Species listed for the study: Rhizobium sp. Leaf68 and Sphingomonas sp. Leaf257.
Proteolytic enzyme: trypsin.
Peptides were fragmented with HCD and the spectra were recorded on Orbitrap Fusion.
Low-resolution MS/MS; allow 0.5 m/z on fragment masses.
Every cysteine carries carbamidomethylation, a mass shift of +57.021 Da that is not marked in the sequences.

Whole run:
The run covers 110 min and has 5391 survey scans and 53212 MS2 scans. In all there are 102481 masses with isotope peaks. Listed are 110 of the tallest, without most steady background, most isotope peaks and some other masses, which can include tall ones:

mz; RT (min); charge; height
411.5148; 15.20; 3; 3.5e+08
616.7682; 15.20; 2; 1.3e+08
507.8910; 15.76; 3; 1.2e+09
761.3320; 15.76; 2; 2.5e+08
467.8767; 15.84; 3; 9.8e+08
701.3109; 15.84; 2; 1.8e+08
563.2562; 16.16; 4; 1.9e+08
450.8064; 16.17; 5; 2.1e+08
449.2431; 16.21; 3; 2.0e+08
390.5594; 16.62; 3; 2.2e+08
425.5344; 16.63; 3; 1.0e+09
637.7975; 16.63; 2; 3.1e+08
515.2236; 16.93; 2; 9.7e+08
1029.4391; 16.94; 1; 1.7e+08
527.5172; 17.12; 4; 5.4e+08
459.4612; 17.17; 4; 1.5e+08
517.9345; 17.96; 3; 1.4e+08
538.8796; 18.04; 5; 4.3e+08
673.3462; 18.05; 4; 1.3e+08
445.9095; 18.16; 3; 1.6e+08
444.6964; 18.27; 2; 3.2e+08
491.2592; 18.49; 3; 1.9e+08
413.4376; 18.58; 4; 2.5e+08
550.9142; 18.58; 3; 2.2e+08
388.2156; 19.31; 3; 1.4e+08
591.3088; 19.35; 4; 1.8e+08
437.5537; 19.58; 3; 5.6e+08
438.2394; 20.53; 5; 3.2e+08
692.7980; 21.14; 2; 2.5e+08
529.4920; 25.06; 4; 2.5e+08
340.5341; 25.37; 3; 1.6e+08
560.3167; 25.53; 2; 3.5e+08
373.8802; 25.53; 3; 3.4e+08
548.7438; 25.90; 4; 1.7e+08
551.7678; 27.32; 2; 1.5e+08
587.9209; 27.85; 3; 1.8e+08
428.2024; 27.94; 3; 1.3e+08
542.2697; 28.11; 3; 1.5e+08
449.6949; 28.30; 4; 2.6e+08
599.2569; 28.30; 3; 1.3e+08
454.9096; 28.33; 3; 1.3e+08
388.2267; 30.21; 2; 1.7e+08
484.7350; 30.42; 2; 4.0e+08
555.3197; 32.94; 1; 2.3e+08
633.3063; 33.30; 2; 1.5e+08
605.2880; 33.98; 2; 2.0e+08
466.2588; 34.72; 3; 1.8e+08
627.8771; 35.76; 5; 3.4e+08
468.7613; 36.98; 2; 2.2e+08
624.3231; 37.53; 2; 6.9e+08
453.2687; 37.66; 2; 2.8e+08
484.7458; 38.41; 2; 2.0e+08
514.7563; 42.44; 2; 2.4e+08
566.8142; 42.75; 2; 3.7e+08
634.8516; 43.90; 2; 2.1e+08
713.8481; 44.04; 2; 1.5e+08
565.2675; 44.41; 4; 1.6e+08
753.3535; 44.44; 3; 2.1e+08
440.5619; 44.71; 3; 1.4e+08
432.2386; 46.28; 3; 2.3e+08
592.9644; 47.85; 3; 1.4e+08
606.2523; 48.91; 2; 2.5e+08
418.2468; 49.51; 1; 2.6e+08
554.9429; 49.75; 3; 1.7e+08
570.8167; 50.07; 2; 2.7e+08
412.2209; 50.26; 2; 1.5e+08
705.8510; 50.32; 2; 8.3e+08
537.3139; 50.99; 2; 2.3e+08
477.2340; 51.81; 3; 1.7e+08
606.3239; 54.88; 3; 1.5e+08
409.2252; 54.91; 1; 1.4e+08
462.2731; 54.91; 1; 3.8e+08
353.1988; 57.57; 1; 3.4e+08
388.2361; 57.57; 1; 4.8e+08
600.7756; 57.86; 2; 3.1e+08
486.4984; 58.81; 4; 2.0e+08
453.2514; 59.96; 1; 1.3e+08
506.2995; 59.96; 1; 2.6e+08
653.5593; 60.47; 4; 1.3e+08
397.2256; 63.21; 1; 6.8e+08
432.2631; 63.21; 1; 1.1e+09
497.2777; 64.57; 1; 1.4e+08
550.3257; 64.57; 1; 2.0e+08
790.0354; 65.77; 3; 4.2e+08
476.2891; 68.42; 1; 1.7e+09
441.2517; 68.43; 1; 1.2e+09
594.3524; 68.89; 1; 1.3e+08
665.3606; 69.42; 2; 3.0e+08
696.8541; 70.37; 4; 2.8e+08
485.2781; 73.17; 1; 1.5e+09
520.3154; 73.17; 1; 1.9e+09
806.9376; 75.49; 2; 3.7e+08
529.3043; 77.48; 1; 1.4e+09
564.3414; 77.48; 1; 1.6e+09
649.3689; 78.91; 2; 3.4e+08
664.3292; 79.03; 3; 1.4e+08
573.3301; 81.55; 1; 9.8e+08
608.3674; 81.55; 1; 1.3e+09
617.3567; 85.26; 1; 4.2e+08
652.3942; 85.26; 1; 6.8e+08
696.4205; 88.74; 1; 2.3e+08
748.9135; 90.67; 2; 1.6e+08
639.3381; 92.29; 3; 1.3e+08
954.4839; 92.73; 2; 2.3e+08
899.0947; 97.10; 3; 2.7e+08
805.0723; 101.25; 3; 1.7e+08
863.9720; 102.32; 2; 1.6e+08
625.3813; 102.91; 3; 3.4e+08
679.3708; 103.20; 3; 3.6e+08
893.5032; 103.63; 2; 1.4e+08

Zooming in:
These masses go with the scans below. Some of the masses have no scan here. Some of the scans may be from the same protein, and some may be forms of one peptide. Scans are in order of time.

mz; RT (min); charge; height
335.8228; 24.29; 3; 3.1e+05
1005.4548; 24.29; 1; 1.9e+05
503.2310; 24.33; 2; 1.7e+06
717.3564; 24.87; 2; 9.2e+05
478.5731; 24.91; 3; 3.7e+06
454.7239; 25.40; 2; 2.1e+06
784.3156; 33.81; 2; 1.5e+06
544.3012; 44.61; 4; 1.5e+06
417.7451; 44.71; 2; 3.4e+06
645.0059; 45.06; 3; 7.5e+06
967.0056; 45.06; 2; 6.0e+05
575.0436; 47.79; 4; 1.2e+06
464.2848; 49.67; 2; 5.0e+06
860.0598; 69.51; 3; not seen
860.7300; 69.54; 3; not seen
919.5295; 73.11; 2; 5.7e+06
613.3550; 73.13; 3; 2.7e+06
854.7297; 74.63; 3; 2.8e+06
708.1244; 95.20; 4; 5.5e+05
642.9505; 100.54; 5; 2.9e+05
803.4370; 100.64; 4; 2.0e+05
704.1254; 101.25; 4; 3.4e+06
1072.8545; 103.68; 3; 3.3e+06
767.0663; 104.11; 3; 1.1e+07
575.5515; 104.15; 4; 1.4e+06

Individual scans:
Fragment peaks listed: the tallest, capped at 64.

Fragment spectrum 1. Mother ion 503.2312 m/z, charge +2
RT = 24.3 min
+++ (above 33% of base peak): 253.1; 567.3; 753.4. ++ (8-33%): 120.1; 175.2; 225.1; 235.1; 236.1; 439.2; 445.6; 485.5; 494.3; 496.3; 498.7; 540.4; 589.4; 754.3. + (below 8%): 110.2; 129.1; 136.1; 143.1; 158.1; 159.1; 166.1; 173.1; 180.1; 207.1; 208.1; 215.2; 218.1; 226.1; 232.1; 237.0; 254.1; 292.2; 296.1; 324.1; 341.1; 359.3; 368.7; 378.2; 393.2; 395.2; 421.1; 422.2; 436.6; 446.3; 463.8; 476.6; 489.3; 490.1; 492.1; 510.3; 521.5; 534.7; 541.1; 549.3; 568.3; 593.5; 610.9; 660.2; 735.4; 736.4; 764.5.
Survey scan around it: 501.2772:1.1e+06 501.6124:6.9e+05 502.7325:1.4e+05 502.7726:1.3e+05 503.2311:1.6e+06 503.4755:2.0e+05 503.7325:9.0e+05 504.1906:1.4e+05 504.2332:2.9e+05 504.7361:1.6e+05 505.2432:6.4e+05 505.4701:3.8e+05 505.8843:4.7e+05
Putative peptide: DHWATYGR (99%)
Identified fragments: 253.1 b2 | 753.4 y6 | 567.3 y5 | 439.2 b3 | 225.1 a2 | 496.3 y4 | 236.1 b2-NH3 | 494.3 precursor-H2O 2+ | 754.3 y6 isotope | 235.1 b2-H2O | 445.6 y7 2+ | 175.2 y1 | 568.3 y5 isotope | 159.1 imm. W | 232.1 y2 | 395.2 y3 | 110.2 imm. H | 549.3 y5-H2O | 735.4 y6-H2O | 378.2 y3-NH3 | 136.1 imm. Y | 421.1 b3-H2O | 510.3 b4

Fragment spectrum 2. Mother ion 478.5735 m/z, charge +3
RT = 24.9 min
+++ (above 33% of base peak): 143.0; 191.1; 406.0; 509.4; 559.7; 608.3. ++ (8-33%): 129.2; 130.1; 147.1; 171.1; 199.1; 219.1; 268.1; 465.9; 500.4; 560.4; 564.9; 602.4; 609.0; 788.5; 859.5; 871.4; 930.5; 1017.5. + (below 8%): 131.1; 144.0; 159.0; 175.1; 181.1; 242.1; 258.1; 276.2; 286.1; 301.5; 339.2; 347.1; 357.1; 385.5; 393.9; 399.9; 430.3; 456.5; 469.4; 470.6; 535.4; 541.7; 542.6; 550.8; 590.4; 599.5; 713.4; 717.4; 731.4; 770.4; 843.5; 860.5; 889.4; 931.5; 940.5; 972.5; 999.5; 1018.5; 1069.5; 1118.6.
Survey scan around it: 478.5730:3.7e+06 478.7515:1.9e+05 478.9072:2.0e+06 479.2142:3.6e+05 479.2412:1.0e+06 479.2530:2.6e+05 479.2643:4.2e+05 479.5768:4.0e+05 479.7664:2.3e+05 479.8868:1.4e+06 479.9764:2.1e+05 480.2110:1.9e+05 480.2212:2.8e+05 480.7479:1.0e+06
Putative peptide: SMPTSAAADRVAEK (99%)
Identified fragments: 608.3 y12 2+ | 191.1 a2 | 406.0 y12 3+ | 509.4 y10 2+ | 559.7 y11 2+ | 1017.5 y10 | 859.5 y8 | 788.5 y7 | 147.1 y1 | 219.1 b2 | 465.9 y9 2+ | 930.5 y9 | 129.2 y1-H2O | 602.4 y5 | 500.4 y10-H2O 2+ | 430.3 y8 2+ | 1069.5 b11-H2O | 1118.6 y11 | 1018.5 y10 isotope | 860.5 y8 isotope | 347.1 y3 | 258.1 y2-H2O | 276.2 y2 | 770.4 y7-H2O | 931.5 y9 isotope | 999.5 y10-H2O

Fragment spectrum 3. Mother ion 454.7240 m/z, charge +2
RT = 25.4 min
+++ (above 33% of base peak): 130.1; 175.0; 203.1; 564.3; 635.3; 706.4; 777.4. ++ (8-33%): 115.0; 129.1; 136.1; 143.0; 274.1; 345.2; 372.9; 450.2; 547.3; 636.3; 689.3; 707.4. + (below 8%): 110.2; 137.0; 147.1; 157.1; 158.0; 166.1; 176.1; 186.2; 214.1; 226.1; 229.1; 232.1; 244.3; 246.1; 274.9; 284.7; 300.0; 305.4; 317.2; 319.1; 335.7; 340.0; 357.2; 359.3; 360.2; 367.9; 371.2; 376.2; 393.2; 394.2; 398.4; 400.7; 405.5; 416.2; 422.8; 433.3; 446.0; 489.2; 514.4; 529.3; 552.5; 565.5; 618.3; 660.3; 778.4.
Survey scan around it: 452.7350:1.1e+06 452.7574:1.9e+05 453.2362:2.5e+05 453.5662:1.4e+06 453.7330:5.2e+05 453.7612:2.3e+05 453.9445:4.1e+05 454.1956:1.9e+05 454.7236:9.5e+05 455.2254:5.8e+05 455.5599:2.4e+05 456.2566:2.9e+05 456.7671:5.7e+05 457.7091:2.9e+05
Putative peptide: MAAANGFAR (99%)
Identified fragments: 706.4 y7 | 175.0 y1 or a2 | 777.4 y8 | 203.1 b2 | 635.3 y6 | 564.3 y5 | 274.1 b3 | 450.2 y4 | 707.4 y7 isotope | 547.3 y5-NH3 | 689.3 y7-NH3 | 636.3 y6 isotope | 345.2 b4 | 433.3 y4-NH3 | 778.4 y8 isotope | 393.2 y3 | 229.1 y2-NH3 | 618.3 y6-NH3 | 317.2 a4 | 157.1 y1-H2O | 376.2 y3-NH3 | 565.5 y5 isotope

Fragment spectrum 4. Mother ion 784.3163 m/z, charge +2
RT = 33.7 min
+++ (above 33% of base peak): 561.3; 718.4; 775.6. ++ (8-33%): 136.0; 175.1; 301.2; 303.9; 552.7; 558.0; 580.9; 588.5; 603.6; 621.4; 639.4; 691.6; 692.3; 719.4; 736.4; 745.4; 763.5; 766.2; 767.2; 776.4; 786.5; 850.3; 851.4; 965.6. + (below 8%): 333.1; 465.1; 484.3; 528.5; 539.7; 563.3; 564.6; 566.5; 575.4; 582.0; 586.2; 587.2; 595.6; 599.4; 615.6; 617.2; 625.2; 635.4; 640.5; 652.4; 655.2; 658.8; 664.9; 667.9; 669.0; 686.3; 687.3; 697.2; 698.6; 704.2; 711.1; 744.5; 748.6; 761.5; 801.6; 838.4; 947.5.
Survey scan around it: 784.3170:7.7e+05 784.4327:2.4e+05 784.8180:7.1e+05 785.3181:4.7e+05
Putative peptide: no peptide assigned

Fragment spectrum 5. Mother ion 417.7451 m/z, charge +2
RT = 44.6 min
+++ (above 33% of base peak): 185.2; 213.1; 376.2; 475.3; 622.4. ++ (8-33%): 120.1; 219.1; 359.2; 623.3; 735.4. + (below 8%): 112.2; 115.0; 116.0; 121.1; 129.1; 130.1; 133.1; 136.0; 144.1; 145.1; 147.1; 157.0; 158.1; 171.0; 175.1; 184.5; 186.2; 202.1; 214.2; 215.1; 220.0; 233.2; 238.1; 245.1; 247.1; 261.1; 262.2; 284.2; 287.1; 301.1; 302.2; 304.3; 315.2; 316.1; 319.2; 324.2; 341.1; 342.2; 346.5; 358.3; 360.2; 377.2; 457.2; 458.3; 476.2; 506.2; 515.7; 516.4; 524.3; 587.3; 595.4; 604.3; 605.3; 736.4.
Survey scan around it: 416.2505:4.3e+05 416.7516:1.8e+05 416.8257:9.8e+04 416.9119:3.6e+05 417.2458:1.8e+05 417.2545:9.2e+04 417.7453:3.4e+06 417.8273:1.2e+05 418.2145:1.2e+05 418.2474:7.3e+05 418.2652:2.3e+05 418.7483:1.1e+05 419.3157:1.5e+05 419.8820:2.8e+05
Putative peptide: VLFVGGSR (99%)
Identified fragments: 622.4 y6 | 185.2 a2 | 376.2 y4 | 475.3 y5 | 213.1 b2 | 120.1 imm. F | 359.2 y4-NH3 or y7-H2O 2+ | 623.3 y6 isotope | 735.4 y7 | 175.1 y1 | 360.2 b3 | 319.2 y3 | 605.3 y6-NH3 | 476.2 y5 isotope | 377.2 y4 isotope | 158.1 y1-NH3 | 245.1 y2-NH3 | 458.3 y5-NH3 | 302.2 y3-NH3 | 736.4 y7 isotope

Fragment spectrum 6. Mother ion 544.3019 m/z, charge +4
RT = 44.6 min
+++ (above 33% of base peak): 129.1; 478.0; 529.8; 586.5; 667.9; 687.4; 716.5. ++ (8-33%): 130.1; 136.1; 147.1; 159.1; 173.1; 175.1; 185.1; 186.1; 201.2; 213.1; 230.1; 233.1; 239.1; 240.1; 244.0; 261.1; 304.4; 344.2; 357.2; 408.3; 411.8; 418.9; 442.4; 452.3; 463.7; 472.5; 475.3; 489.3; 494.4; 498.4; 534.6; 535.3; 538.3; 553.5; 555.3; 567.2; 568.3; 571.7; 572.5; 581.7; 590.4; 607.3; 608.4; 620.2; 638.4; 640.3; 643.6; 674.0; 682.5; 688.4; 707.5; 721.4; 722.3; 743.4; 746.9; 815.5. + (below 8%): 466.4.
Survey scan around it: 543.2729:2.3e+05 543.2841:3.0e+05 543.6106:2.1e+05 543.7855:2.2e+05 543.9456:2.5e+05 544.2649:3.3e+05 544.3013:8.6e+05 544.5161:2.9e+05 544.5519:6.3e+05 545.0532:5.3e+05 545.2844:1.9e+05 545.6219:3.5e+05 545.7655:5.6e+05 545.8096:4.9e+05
Putative peptide: IKTVATEPYLDQKPGTSGLR (98%)
Identified fragments: 687.4 y7 | 586.5 y11 2+ | 478.0 y13 3+ | 716.5 y13 2+ | 667.9 y12 2+ | 529.8 y10 2+ | 688.4 y7 isotope | 743.4 b7 | 175.1 y1 | 590.4 y6 | 136.1 imm. Y | 815.5 y8 | 442.4 b4

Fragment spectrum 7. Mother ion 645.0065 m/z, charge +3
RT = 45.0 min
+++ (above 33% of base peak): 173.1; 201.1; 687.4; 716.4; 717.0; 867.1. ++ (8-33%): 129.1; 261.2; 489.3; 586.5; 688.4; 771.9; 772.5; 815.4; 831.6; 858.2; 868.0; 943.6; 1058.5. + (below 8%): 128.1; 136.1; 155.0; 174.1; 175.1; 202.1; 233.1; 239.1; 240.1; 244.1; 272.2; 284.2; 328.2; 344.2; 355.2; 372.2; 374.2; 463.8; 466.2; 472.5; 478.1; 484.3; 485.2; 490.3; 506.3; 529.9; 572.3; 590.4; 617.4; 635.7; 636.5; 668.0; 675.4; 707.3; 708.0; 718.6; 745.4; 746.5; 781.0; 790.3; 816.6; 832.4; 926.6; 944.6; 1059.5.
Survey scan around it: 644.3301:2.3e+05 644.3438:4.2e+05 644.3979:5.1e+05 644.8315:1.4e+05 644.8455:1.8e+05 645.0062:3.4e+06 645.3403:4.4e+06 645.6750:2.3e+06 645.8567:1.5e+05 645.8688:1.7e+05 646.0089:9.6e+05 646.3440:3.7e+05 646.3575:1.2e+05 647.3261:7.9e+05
Against scan 6, this peptide measures about 241.18 Da lighter. Shared peaks include scan 6's y6, y7, y8, y10 2+, y11 2+, y12 2+ and y13 2+. Moved by the same mass: scan 6's b4 to 201.1 (b2 here).
Putative peptide: TVATEPYLDQKPGTSGLR (99%)
Identified fragments: 173.1 a2 | 716.4 y13 2+ | 687.4 y7 | 867.1 y16 2+ | 201.1 b2 | 688.4 y7 isotope | 943.6 y9 | 831.6 y15 2+ | 586.5 y11 2+ | 1058.5 y10 | 771.9 y14-H2O 2+ | 815.4 y8 | 272.2 b3 | 781.0 y14 2+ | 668.0 y12 2+ | 1059.5 y10 isotope | 944.6 y9 isotope | 816.6 y8 isotope | 355.2 b4-H2O | 484.3 b5-H2O | 529.9 y10 2+ | 328.2 y3-NH3 | 590.4 y6 | 572.3 y6-H2O | 244.1 a3 | 136.1 imm. Y | 344.2 y7 2+

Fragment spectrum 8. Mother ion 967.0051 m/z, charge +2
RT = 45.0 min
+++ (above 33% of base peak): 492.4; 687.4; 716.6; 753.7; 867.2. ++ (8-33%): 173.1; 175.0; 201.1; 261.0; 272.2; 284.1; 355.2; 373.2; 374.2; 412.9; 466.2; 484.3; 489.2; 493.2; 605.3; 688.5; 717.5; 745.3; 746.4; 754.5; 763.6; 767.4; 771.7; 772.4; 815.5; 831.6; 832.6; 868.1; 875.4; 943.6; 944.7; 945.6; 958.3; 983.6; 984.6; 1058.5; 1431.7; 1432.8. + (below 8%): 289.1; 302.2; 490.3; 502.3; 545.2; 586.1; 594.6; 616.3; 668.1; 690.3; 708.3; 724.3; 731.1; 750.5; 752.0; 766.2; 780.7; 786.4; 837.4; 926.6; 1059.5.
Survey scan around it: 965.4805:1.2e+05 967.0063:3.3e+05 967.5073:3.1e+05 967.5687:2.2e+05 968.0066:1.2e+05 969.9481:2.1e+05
The same neutral mass as scan 7, at another charge and at about the same time. Recurring here: that scan's y7, y8, y9, y10, y12 2+, y13 2+, y15 2+ and y16 2+.
Putative peptide: TVATEPYLDQKPGTSGLR (99%)
Identified fragments: 716.6 y13 2+ | 687.4 y7 | 867.2 y16 2+ | 943.6 y9 | 173.1 a2 | 484.3 b5-H2O | 831.6 y15 2+ | 201.1 b2 | 688.5 y7 isotope | 355.2 b4-H2O | 1058.5 y10 | 944.7 y9 isotope | 875.4 b8 | 272.2 b3 | 958.3 precursor-H2O 2+ | 815.5 y8 | 745.3 b7-NH3 | 1431.7 y13 | 1432.8 y13 isotope | 175.0 y1 | 373.2 b4 | 502.3 b5 | 1059.5 y10 isotope | 668.1 y12 2+ | 926.6 y9-NH3

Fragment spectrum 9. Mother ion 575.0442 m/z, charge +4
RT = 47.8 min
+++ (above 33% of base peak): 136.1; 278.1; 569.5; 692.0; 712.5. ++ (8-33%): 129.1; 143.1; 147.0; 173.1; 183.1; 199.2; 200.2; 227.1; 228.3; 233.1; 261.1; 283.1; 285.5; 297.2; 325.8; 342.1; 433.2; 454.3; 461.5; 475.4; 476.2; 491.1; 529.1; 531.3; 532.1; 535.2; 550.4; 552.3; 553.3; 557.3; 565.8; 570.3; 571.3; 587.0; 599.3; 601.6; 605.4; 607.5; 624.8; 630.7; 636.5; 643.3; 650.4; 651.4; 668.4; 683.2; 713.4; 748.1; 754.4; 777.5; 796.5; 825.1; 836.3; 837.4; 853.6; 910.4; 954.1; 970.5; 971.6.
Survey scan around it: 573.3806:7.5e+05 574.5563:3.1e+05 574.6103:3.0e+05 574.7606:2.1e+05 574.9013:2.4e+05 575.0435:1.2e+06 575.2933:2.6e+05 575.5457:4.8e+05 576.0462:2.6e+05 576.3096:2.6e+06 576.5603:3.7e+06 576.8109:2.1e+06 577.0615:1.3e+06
Putative peptide: YNISNGGPAPEKVTDAIHANTK (99%)
Identified fragments: 136.1 imm. Y | 278.1 b2 | 712.5 y13 2+ | 569.5 y17 3+ | 853.6 y17 2+ | 796.5 y15 2+ | 954.1 y19 2+ | 129.1 y1-H2O | 433.2 y4 | 825.1 y16 2+ | 261.1 b2-NH3 | 970.5 y9 | 552.3 y5-H2O | 748.1 y14 2+ | 599.3 y11 2+ | 147.0 y1 | 754.4 y7 | 910.4 y18 2+

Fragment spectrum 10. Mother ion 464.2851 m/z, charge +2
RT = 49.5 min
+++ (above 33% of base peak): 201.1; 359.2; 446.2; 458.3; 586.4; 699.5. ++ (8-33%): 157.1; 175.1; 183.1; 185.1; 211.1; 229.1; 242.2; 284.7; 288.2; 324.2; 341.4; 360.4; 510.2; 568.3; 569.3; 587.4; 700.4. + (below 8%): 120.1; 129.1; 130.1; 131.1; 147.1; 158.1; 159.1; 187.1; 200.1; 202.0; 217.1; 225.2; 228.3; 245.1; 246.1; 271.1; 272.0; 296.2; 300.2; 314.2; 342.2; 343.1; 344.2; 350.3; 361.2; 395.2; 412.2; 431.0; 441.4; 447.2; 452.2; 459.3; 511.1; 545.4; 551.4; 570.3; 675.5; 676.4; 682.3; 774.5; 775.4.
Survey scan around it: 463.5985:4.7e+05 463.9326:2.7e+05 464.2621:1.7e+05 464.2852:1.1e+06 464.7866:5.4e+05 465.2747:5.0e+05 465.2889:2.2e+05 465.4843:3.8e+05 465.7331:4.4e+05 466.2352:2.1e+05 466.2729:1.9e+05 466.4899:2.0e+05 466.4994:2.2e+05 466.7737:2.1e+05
Putative peptide: EVIQVAIR (99%)
Identified fragments: 586.4 y5 | 458.3 y4 | 201.1 a2 | 699.5 y6 | 359.2 y3 | 175.1 y1 | 229.1 b2 | 569.3 b5 | 324.2 b3-H2O | 157.1 y1-H2O | 211.1 b2-H2O | 587.4 y5 isotope | 288.2 y2 | 360.4 y3 isotope | 700.4 y6 isotope | 568.3 y5-H2O | 271.1 y2-NH3 | 459.3 y4 isotope | 551.4 b5-H2O | 314.2 a3 | 452.2 b4-H2O | 570.3 b5 isotope

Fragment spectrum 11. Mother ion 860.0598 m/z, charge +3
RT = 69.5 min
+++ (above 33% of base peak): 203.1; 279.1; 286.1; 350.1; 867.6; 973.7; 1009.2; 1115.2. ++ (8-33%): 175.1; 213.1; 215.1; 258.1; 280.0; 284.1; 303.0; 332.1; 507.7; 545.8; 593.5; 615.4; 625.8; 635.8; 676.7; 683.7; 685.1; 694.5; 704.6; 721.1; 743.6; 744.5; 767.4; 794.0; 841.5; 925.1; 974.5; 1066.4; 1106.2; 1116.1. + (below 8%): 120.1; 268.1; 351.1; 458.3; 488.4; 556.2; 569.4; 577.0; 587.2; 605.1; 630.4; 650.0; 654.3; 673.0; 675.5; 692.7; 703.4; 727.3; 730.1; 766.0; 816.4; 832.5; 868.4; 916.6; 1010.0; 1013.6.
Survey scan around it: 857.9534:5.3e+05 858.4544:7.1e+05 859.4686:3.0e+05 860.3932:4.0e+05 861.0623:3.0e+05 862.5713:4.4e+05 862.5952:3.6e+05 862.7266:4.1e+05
Putative peptide: MM[Oxidation]APDAPDFGAASDGDGDRNLIIGR (50%); else M[Oxidation]MAPDAPDFGAASDGDGDRNLIIGR (45%)
Same sequence; the site is what is uncertain.
Identified fragments for the leading candidate: 350.1 b3 | 279.1 b2 | 1009.2 y20 2+ | 973.7 y19 2+ | 867.6 y17 2+ | 1115.2 y22 2+ | 286.1 y5 2+ | 593.5 y11 2+ | 767.4 y23 3+ | 794.0 y16 2+ | 1066.4 y21 2+ | 694.5 y13 2+ | 175.1 y1 | 215.1 y2-NH3 | 841.5 y7 | 332.1 b3-H2O | 1106.2 y22-H2O 2+ | 925.1 y18 2+ | 458.3 y4 | 730.1 y14 2+ | 673.0 y20 3+ | 351.1 b3 isotope | 1013.6 y9 | 120.1 imm. F | 816.4 y24 3+ | 587.2 b12-H2O 2+

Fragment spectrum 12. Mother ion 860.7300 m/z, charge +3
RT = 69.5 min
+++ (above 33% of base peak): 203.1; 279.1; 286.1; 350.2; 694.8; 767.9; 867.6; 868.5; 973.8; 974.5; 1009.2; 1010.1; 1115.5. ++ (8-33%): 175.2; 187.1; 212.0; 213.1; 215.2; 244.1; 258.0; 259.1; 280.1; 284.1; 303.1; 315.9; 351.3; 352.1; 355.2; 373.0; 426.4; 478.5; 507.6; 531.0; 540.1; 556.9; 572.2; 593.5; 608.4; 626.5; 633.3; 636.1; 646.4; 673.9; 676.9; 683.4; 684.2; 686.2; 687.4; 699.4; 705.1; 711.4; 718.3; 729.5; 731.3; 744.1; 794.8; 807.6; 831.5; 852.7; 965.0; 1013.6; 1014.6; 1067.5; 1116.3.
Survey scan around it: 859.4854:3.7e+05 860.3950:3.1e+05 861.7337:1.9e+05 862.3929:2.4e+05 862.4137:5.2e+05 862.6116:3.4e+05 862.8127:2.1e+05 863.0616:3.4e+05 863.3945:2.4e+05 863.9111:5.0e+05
Putative peptide: M[Oxidation]MAPDAPDFGAASDGDGDRNLIIGR as its M+2 isotope (50%); else MM[Oxidation]APDAPDFGAASDGDGDRNLIIGR as its M+2 isotope (45%)
Same sequence; the site is what is uncertain.
Identified fragments for the leading candidate: 279.1 b2 | 350.2 b3 | 1009.2 y20 2+ | 1115.5 y22 2+ | 694.8 y13 2+ | 286.1 y5 2+ | 973.8 y19 2+ | 867.6 y17 2+ | 744.1 y22 3+ | 593.5 y11 2+ | 175.2 y1 | 215.2 y2-NH3 | 351.3 b3 isotope | 633.3 b6 | 1013.6 y9

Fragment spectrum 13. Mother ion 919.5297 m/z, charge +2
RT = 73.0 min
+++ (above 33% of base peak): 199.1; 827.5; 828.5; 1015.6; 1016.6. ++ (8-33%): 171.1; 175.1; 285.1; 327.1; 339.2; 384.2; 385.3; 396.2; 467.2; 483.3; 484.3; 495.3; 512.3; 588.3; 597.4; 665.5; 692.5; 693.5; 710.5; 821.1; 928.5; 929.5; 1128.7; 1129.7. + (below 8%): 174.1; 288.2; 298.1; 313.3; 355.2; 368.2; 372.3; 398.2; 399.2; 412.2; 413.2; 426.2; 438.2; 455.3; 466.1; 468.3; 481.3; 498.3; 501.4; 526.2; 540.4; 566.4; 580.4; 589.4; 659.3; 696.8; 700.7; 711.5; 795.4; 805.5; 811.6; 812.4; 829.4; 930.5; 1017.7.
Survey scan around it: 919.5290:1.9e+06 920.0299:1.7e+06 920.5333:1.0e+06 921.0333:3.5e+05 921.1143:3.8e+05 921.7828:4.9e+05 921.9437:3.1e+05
Putative peptide: VVVGQGGILSTPAASNVIR (99%)
Identified fragments: 827.5 y8 | 1015.6 y10 | 199.1 b2 | 828.5 y8 isotope | 1016.6 y10 isotope | 928.5 y9 | 929.5 y9 isotope | 1128.7 y11 | 171.1 a2 | 175.1 y1 | 597.4 b7 | 483.3 b5 | 588.3 y5 | 512.3 a6 | 710.5 b8 | 693.5 b8-NH3 | 692.5 b8-H2O | 580.4 b7-NH3 | 540.4 b6 | 355.2 b4 | 455.3 a5 | 298.1 b3 | 711.5 b8 isotope | 659.3 y6 | 501.4 y4 | 288.2 y2 | 805.5 b9-H2O | 589.4 y5 isotope

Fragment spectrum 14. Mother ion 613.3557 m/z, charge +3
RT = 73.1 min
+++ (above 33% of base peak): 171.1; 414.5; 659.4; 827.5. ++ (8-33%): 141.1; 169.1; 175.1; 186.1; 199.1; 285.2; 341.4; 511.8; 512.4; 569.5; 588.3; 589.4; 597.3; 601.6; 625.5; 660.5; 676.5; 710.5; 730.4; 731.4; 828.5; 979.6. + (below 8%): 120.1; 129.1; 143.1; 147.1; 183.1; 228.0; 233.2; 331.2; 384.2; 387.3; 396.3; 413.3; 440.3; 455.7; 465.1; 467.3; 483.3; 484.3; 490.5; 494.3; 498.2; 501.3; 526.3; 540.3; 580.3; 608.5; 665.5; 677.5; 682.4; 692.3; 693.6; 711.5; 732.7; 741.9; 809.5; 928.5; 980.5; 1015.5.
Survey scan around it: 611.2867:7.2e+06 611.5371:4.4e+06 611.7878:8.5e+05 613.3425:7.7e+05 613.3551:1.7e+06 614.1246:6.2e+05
Same neutral mass as scan 13, in a different charge state and at about the same time. Shared peaks include that scan's b8, y1, y4, y5, y6, y8, y9 and y10.
Putative peptide: VVVGQGGILSTPAASNVIR (99%)
Identified fragments: 827.5 y8 | 414.5 y8 2+ | 171.1 a2 | 659.4 y6 | 828.5 y8 isotope | 199.1 b2 | 730.4 y7 | 512.4 a6 | 588.3 y5 | 710.5 b8 | 175.1 y1 | 660.5 y6 isotope | 597.3 b7 | 731.4 y7 isotope | 589.4 y5 isotope | 1015.5 y10 | 484.3 y4-NH3 | 501.3 y4 | 711.5 b8 isotope | 540.3 b6 | 580.3 b7-NH3 | 682.4 a8 | 387.3 y3 | 928.5 y9 | 809.5 y8-H2O

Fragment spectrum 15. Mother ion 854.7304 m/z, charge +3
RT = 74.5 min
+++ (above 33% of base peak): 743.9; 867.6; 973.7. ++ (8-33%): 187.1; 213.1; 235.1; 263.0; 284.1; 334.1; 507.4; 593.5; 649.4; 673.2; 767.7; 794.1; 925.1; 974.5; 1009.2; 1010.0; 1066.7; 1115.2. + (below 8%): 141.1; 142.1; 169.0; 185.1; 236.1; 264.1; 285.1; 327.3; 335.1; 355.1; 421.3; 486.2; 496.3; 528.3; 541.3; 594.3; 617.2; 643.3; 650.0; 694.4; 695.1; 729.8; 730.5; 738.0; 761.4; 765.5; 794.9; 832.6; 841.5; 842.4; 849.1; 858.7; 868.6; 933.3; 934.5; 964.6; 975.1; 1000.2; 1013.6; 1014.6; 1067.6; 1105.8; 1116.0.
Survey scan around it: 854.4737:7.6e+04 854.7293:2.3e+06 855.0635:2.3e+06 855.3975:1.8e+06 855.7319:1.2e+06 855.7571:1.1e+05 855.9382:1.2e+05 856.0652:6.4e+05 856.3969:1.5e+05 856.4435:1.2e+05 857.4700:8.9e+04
Putative peptide: MMAPDAPDFGAASDGDGDRNLIIGR (99%)
Identified fragments: 973.7 y19 2+ | 743.9 y22 3+ | 867.6 y17 2+ | 1009.2 y20 2+ | 263.0 b2 | 794.1 y16 2+ | 235.1 a2 | 593.5 y11 2+ | 1066.7 y21 2+ | 334.1 b3 | 767.7 y23 3+ | 507.4 y9 2+ | 925.1 y18 2+ | 649.4 y19 3+ | 1115.2 y22 2+ | 673.2 y20 3+ | 1013.6 y9 | 765.5 y15 2+ | 729.8 y14 2+ | 841.5 y7 | 694.4 y13 2+ | 617.2 b6 | 327.3 y3-H2O | 842.4 y7 isotope | 421.3 y7 2+ | 1014.6 y9 isotope

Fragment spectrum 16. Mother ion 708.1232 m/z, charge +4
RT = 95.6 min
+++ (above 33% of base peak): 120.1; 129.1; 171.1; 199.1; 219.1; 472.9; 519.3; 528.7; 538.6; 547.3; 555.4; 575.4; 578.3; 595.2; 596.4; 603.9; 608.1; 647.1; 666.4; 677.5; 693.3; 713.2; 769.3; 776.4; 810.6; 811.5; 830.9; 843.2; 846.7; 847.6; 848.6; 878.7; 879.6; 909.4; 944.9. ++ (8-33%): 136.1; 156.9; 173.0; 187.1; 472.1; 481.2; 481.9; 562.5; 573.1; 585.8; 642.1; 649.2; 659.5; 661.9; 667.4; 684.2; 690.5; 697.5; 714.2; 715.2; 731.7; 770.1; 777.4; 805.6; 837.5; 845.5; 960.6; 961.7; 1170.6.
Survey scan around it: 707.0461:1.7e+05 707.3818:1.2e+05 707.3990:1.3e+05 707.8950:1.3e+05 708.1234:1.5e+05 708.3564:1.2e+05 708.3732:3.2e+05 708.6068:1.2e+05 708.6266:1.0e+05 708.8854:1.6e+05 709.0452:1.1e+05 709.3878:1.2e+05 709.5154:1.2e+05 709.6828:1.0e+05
Putative peptide: GRFITPSDSLAM[Oxidation]LAANAHLAPAYAGGLK (99%)
Identified fragments: 878.7 y18 2+ | 713.2 y15 2+ | 129.1 y1-H2O | 647.1 b12 2+ | 120.1 imm. F | 575.4 b5 | 769.3 y16 2+ | 776.4 y8 | 843.2 y17 2+ | 677.5 y14 2+ | 661.9 b19 3+ | 960.6 y10 | 642.1 y13 2+ | 481.2 b9 2+ or y10 2+ | 562.5 y17 3+ | 136.1 imm. Y | 777.4 y8 isotope

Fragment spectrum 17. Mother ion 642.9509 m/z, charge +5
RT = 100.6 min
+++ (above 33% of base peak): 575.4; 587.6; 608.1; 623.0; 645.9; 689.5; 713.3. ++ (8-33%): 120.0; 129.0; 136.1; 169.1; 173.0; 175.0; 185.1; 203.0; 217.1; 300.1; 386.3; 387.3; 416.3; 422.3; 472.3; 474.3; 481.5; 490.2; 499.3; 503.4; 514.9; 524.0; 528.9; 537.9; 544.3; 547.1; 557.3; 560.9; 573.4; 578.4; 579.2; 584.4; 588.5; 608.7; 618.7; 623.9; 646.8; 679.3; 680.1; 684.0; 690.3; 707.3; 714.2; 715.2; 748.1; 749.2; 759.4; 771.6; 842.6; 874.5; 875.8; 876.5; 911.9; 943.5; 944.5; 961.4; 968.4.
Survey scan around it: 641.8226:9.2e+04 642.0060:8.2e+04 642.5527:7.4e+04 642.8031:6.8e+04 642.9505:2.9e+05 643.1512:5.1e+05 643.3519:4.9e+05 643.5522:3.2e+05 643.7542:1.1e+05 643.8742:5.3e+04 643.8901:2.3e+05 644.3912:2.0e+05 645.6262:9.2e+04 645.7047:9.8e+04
Putative peptide: GRFITPSDSLAMLAANAHLAPAYAGGLKGIAR (99%)
Identified fragments: 713.3 y22 3+ | 645.9 y20 3+ | 689.5 y21 3+ | 608.1 y19 3+ | 623.0 y13 2+ | 587.6 y12 2+ | 575.4 b5 | 748.1 y15 2+ | 771.6 y8 | 911.9 y19 2+ | 943.5 b9-H2O | 842.6 y9 | 481.5 b9 2+ | 120.0 imm. F | 136.1 imm. Y | 573.4 b11 2+ | 968.4 y20 2+ | 175.0 y1 | 961.4 b9 | 874.5 b8 | 416.3 y4 | 474.3 b4 | 544.3 y5 | 759.4 b7 | 944.5 b9-H2O isotope | 557.3 b5-H2O | 537.9 b10 2+

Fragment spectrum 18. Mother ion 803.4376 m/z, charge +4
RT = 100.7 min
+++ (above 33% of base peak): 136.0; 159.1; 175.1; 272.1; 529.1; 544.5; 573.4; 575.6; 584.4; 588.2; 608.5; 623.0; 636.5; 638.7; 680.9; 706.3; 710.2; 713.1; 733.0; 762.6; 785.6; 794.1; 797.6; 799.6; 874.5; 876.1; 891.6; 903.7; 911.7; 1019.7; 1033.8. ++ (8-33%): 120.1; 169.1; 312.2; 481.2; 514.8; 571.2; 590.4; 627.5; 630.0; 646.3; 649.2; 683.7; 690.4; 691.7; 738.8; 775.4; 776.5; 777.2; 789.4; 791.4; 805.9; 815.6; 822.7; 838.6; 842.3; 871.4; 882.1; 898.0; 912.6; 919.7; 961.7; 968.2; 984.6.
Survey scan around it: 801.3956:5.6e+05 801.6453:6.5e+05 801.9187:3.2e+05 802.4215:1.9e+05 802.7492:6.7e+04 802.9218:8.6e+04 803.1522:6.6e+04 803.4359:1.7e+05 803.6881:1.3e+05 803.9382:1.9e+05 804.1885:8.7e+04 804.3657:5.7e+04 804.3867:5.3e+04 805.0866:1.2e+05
Same neutral mass as scan 17, in a different charge state and at about the same time. Recurring here: scan 17's b9, b9 2+, b11 2+, y1, y5, y9, y19 2+ and y20 2+.
Putative peptide: GRFITPSDSLAMLAANAHLAPAYAGGLKGIAR (90%)
Identified fragments: 911.7 y19 2+ | 1033.8 y21 2+ | 876.1 y18 2+ | 136.0 imm. Y | 175.1 y1 | 573.4 b11 2+ | 874.5 b8 | 575.6 b5 | 544.5 y5 | 1019.7 b20 2+ | 961.7 b9 | 842.3 y9 | 968.2 y20 2+ | 120.1 imm. F | 481.2 b9 2+

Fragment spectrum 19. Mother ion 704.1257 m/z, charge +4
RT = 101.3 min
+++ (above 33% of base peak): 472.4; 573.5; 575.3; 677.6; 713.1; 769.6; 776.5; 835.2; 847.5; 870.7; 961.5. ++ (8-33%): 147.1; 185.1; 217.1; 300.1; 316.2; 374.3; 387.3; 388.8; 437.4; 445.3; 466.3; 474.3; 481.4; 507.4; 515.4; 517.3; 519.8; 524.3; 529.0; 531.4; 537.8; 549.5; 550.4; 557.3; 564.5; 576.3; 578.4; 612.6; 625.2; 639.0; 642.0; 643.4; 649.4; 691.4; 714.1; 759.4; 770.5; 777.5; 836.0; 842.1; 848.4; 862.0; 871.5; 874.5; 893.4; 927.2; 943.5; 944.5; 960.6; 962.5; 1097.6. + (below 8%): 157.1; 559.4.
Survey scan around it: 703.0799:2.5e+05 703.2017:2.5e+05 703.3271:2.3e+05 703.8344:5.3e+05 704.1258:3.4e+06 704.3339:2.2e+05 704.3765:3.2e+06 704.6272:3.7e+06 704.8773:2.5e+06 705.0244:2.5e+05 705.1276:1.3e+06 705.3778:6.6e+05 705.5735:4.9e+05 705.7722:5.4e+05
Relative to scan 16, this peptide measures about 15.99 Da lighter. Recurring here: scan 16's b5, y8, y10, y14 2+, y15 2+ and y16 2+. Moved by the same mass, divided by the ion's charge: scan 16's b12 2+ to 639.0, y17 2+ to 835.2, y18 2+ to 870.7.
Putative peptide: GRFITPSDSLAMLAANAHLAPAYAGGLK (99%)
Identified fragments: 713.1 y15 2+ | 769.6 y16 2+ | 870.7 y18 2+ | 835.2 y17 2+ | 776.5 y8 | 677.6 y14 2+ | 961.5 b9 | 573.5 b11 2+ | 847.5 y9 | 575.3 b5 | 481.4 b9 2+ | 943.5 b9-H2O or y10-NH3 | 960.6 y10 | 848.4 y9 isotope | 777.5 y8 isotope | 962.5 b9 isotope | 474.3 b4 | 549.5 y11 2+ | 537.8 b10 2+ | 874.5 b8 | 374.3 y4 | 1097.6 y11 | 639.0 b12 2+ | 557.3 y17 3+ or b5-H2O | 576.3 b5 isotope | 927.2 y19 2+ | 445.3 y5 | 388.8 y8 2+ | 147.1 y1 | 759.4 b7

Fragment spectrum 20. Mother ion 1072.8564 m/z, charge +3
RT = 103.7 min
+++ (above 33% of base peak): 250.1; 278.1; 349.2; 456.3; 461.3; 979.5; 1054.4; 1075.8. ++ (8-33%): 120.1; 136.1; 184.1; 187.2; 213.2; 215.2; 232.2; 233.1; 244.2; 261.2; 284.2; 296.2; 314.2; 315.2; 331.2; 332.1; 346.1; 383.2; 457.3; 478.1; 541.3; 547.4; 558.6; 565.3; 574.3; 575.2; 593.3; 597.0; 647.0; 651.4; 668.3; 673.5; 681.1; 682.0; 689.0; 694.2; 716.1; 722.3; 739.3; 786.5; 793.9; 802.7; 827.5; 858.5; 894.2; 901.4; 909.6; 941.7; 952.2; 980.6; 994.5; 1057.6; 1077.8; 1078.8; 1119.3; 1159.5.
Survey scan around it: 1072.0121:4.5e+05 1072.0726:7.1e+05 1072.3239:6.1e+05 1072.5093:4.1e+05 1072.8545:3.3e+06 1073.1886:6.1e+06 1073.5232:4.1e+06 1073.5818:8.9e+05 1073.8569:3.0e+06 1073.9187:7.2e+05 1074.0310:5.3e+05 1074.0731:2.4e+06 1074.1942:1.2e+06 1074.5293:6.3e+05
Putative peptide: NYAENFIQSTFDALGDEKTGQTLVIGGDGR (99%)
Identified fragments: 250.1 a2 | 278.1 b2 | 349.2 b3 | 461.3 y5 | 1075.8 y21 2+ | 574.3 y6 | 722.3 b6-NH3 | 232.2 y2 | 894.2 y18 2+ or b16 2+ | 739.3 b6 | 136.1 imm. Y | 1119.3 y22 2+ | 716.1 y14 2+ or b12 2+ | 332.1 b3-NH3 | 478.1 b4 | 673.5 y7 | 651.4 y13 2+ | 858.5 y17 2+ | 120.1 imm. F | 215.2 y2-NH3 | 331.2 b3-H2O | 786.5 y8

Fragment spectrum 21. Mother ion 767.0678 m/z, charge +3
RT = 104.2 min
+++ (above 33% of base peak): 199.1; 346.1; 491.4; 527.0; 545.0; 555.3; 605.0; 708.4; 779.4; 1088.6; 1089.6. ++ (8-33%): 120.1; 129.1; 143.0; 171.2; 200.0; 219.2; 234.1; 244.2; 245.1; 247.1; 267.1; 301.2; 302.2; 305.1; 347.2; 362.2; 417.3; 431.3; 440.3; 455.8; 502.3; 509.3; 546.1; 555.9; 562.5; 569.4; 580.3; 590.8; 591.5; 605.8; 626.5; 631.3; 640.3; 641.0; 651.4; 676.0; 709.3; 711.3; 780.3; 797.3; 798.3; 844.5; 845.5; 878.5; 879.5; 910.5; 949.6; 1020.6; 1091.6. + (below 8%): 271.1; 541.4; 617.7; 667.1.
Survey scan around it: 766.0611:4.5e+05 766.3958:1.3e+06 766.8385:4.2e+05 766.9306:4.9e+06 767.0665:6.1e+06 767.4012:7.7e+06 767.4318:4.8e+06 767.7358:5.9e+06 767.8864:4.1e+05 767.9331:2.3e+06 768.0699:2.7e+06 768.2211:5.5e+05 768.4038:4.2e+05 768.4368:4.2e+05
Putative peptide: EHPYAAAGIAAGVAAAVAGAAFGASK (99%)
Identified fragments: 346.1 b3-H2O | 708.4 y8 | 605.0 b13 2+ | 555.3 b12 2+ | 491.4 b10 2+ | 779.4 y9 | 527.0 b11 2+ | 676.0 b15 2+ | 640.3 b14 2+ | 509.3 y5 | 878.5 y10 | 797.3 b8 | 709.3 y8 isotope | 455.8 b9 2+ | 120.1 imm. F | 580.3 y6 | 651.4 y7 | 362.2 y4 | 780.3 y9 isotope | 949.6 y11 | 631.3 b14-H2O 2+ | 711.3 b16 2+ | 129.1 y1-H2O | 910.5 b9 | 1091.6 y13 or b12-H2O | 267.1 b2 | 234.1 y2 | 1020.6 y12 | 305.1 y3 | 798.3 b8 isotope | 879.5 y10 isotope | 667.1 b15-H2O 2+

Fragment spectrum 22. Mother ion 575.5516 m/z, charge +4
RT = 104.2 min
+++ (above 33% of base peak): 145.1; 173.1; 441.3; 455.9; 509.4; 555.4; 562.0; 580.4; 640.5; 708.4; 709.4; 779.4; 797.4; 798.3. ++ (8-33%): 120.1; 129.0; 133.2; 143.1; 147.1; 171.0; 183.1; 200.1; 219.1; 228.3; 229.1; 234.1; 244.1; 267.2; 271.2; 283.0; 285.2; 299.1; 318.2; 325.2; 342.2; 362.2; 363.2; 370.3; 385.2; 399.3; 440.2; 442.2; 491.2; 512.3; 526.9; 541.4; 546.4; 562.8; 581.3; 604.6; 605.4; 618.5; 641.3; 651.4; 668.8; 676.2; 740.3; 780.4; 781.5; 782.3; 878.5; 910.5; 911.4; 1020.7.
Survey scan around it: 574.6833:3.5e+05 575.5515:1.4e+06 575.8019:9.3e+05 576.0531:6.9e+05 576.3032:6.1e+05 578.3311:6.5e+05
Same neutral mass as scan 21, at another charge and at about the same time. Recurring here: scan 21's y4, y5, y6, y7, y8, y9, y10 and y12.
Putative peptide: EHPYAAAGIAAGVAAAVAGAAFGASK (99%)
Identified fragments: 708.4 y8 | 797.4 b8 | 798.3 b8 isotope | 779.4 y9 | 640.5 b14 2+ | 509.4 y5 | 555.4 b12 2+ | 580.4 y6 | 455.9 b9 2+ | 709.4 y8 isotope | 780.4 y9 isotope | 399.3 b8 2+ | 362.2 y4 | 491.2 b10 2+ or y5-H2O | 651.4 y7 | 910.5 b9 | 526.9 b11 2+ | 878.5 y10 | 147.1 y1 | 120.1 imm. F | 1020.7 y12 | 911.4 b9 isotope | 234.1 y2 | 740.3 b7 | 546.4 y13 2+ | 267.2 b2 | 581.3 y6 isotope

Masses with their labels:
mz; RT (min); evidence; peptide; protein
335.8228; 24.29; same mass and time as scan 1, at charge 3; DHWATYGR; phosphoglucomutase (alpha-D-glucose-1,6-bisphosphate-dependent) (A0ABU5LS38)
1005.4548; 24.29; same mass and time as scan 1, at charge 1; DHWATYGR; phosphoglucomutase (alpha-D-glucose-1,6-bisphosphate-dependent) (A0ABU5LS38)
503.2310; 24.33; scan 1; DHWATYGR; phosphoglucomutase (alpha-D-glucose-1,6-bisphosphate-dependent) (A0ABU5LS38)
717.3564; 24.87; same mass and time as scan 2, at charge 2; SMPTSAAADRVAEK; phosphoglucomutase (alpha-D-glucose-1,6-bisphosphate-dependent) (A0ABU5LS38)
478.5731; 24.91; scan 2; SMPTSAAADRVAEK; phosphoglucomutase (alpha-D-glucose-1,6-bisphosphate-dependent) (A0ABU5LS38)
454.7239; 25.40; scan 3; MAAANGFAR; phosphoglucomutase (alpha-D-glucose-1,6-bisphosphate-dependent) (A0ABU5LS38)
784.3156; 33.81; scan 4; unassigned; -
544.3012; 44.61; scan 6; IKTVATEPYLDQKPGTSGLR; phosphoglucomutase (alpha-D-glucose-1,6-bisphosphate-dependent) (A0ABU5LS38)
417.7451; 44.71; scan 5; VLFVGGSR; phosphoglucomutase (alpha-D-glucose-1,6-bisphosphate-dependent) (A0ABU5LS38)
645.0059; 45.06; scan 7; TVATEPYLDQKPGTSGLR; phosphoglucomutase (alpha-D-glucose-1,6-bisphosphate-dependent) (A0ABU5LS38)
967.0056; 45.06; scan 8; TVATEPYLDQKPGTSGLR; phosphoglucomutase (alpha-D-glucose-1,6-bisphosphate-dependent) (A0ABU5LS38)
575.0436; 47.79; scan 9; YNISNGGPAPEKVTDAIHANTK; phosphoglucomutase (alpha-D-glucose-1,6-bisphosphate-dependent) (A0ABU5LS38)
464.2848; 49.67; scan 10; EVIQVAIR; phosphoglucomutase (alpha-D-glucose-1,6-bisphosphate-dependent) (A0ABU5LS38)
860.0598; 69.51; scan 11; MM[Oxidation]APDAPDFGAASDGDGDRNLIIGR (site uncertain); phosphoglucomutase (alpha-D-glucose-1,6-bisphosphate-dependent) (A0ABU5LS38)
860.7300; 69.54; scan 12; M[Oxidation]MAPDAPDFGAASDGDGDRNLIIGR as its M+2 isotope (site uncertain); phosphoglucomutase (alpha-D-glucose-1,6-bisphosphate-dependent) (A0ABU5LS38)
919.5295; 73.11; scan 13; VVVGQGGILSTPAASNVIR; phosphoglucomutase (alpha-D-glucose-1,6-bisphosphate-dependent) (A0ABU5LS38)
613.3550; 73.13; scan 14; VVVGQGGILSTPAASNVIR; phosphoglucomutase (alpha-D-glucose-1,6-bisphosphate-dependent) (A0ABU5LS38)
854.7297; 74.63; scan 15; MMAPDAPDFGAASDGDGDRNLIIGR; phosphoglucomutase (alpha-D-glucose-1,6-bisphosphate-dependent) (A0ABU5LS38)
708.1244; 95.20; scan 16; GRFITPSDSLAM[Oxidation]LAANAHLAPAYAGGLK; phosphoglucomutase (alpha-D-glucose-1,6-bisphosphate-dependent) (A0ABU5LS38)
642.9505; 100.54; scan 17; GRFITPSDSLAMLAANAHLAPAYAGGLKGIAR; phosphoglucomutase (alpha-D-glucose-1,6-bisphosphate-dependent) (A0ABU5LS38)
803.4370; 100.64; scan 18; GRFITPSDSLAMLAANAHLAPAYAGGLKGIAR; phosphoglucomutase (alpha-D-glucose-1,6-bisphosphate-dependent) (A0ABU5LS38)
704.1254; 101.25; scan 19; GRFITPSDSLAMLAANAHLAPAYAGGLK; phosphoglucomutase (alpha-D-glucose-1,6-bisphosphate-dependent) (A0ABU5LS38)
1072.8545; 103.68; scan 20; NYAENFIQSTFDALGDEKTGQTLVIGGDGR; phosphoglucomutase (alpha-D-glucose-1,6-bisphosphate-dependent) (A0ABU5LS38)
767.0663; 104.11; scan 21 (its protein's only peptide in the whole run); EHPYAAAGIAAGVAAAVAGAAFGASK; Uncharacterized protein (A0A147HY53) (rests on one peptide)
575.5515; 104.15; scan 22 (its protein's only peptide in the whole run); EHPYAAAGIAAGVAAAVAGAAFGASK; Uncharacterized protein (A0A147HY53) (rests on one peptide)

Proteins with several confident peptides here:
- Scans 1, 2, 3, 5, 6, 7, 8, 9, 10, 11, 12, 13, 14, 15, 16, 17, 18, 19 and 20: 13 peptides of phosphoglucomutase (alpha-D-glucose-1,6-bisphosphate-dependent) (N4G62_12020, A0ABU5LS38, Sphingomonas sanguinis). These scans cover residues 2-21, 31-60, 65-100, 127-148, 264-334, 402-409 and 473-480 of its 541 residues.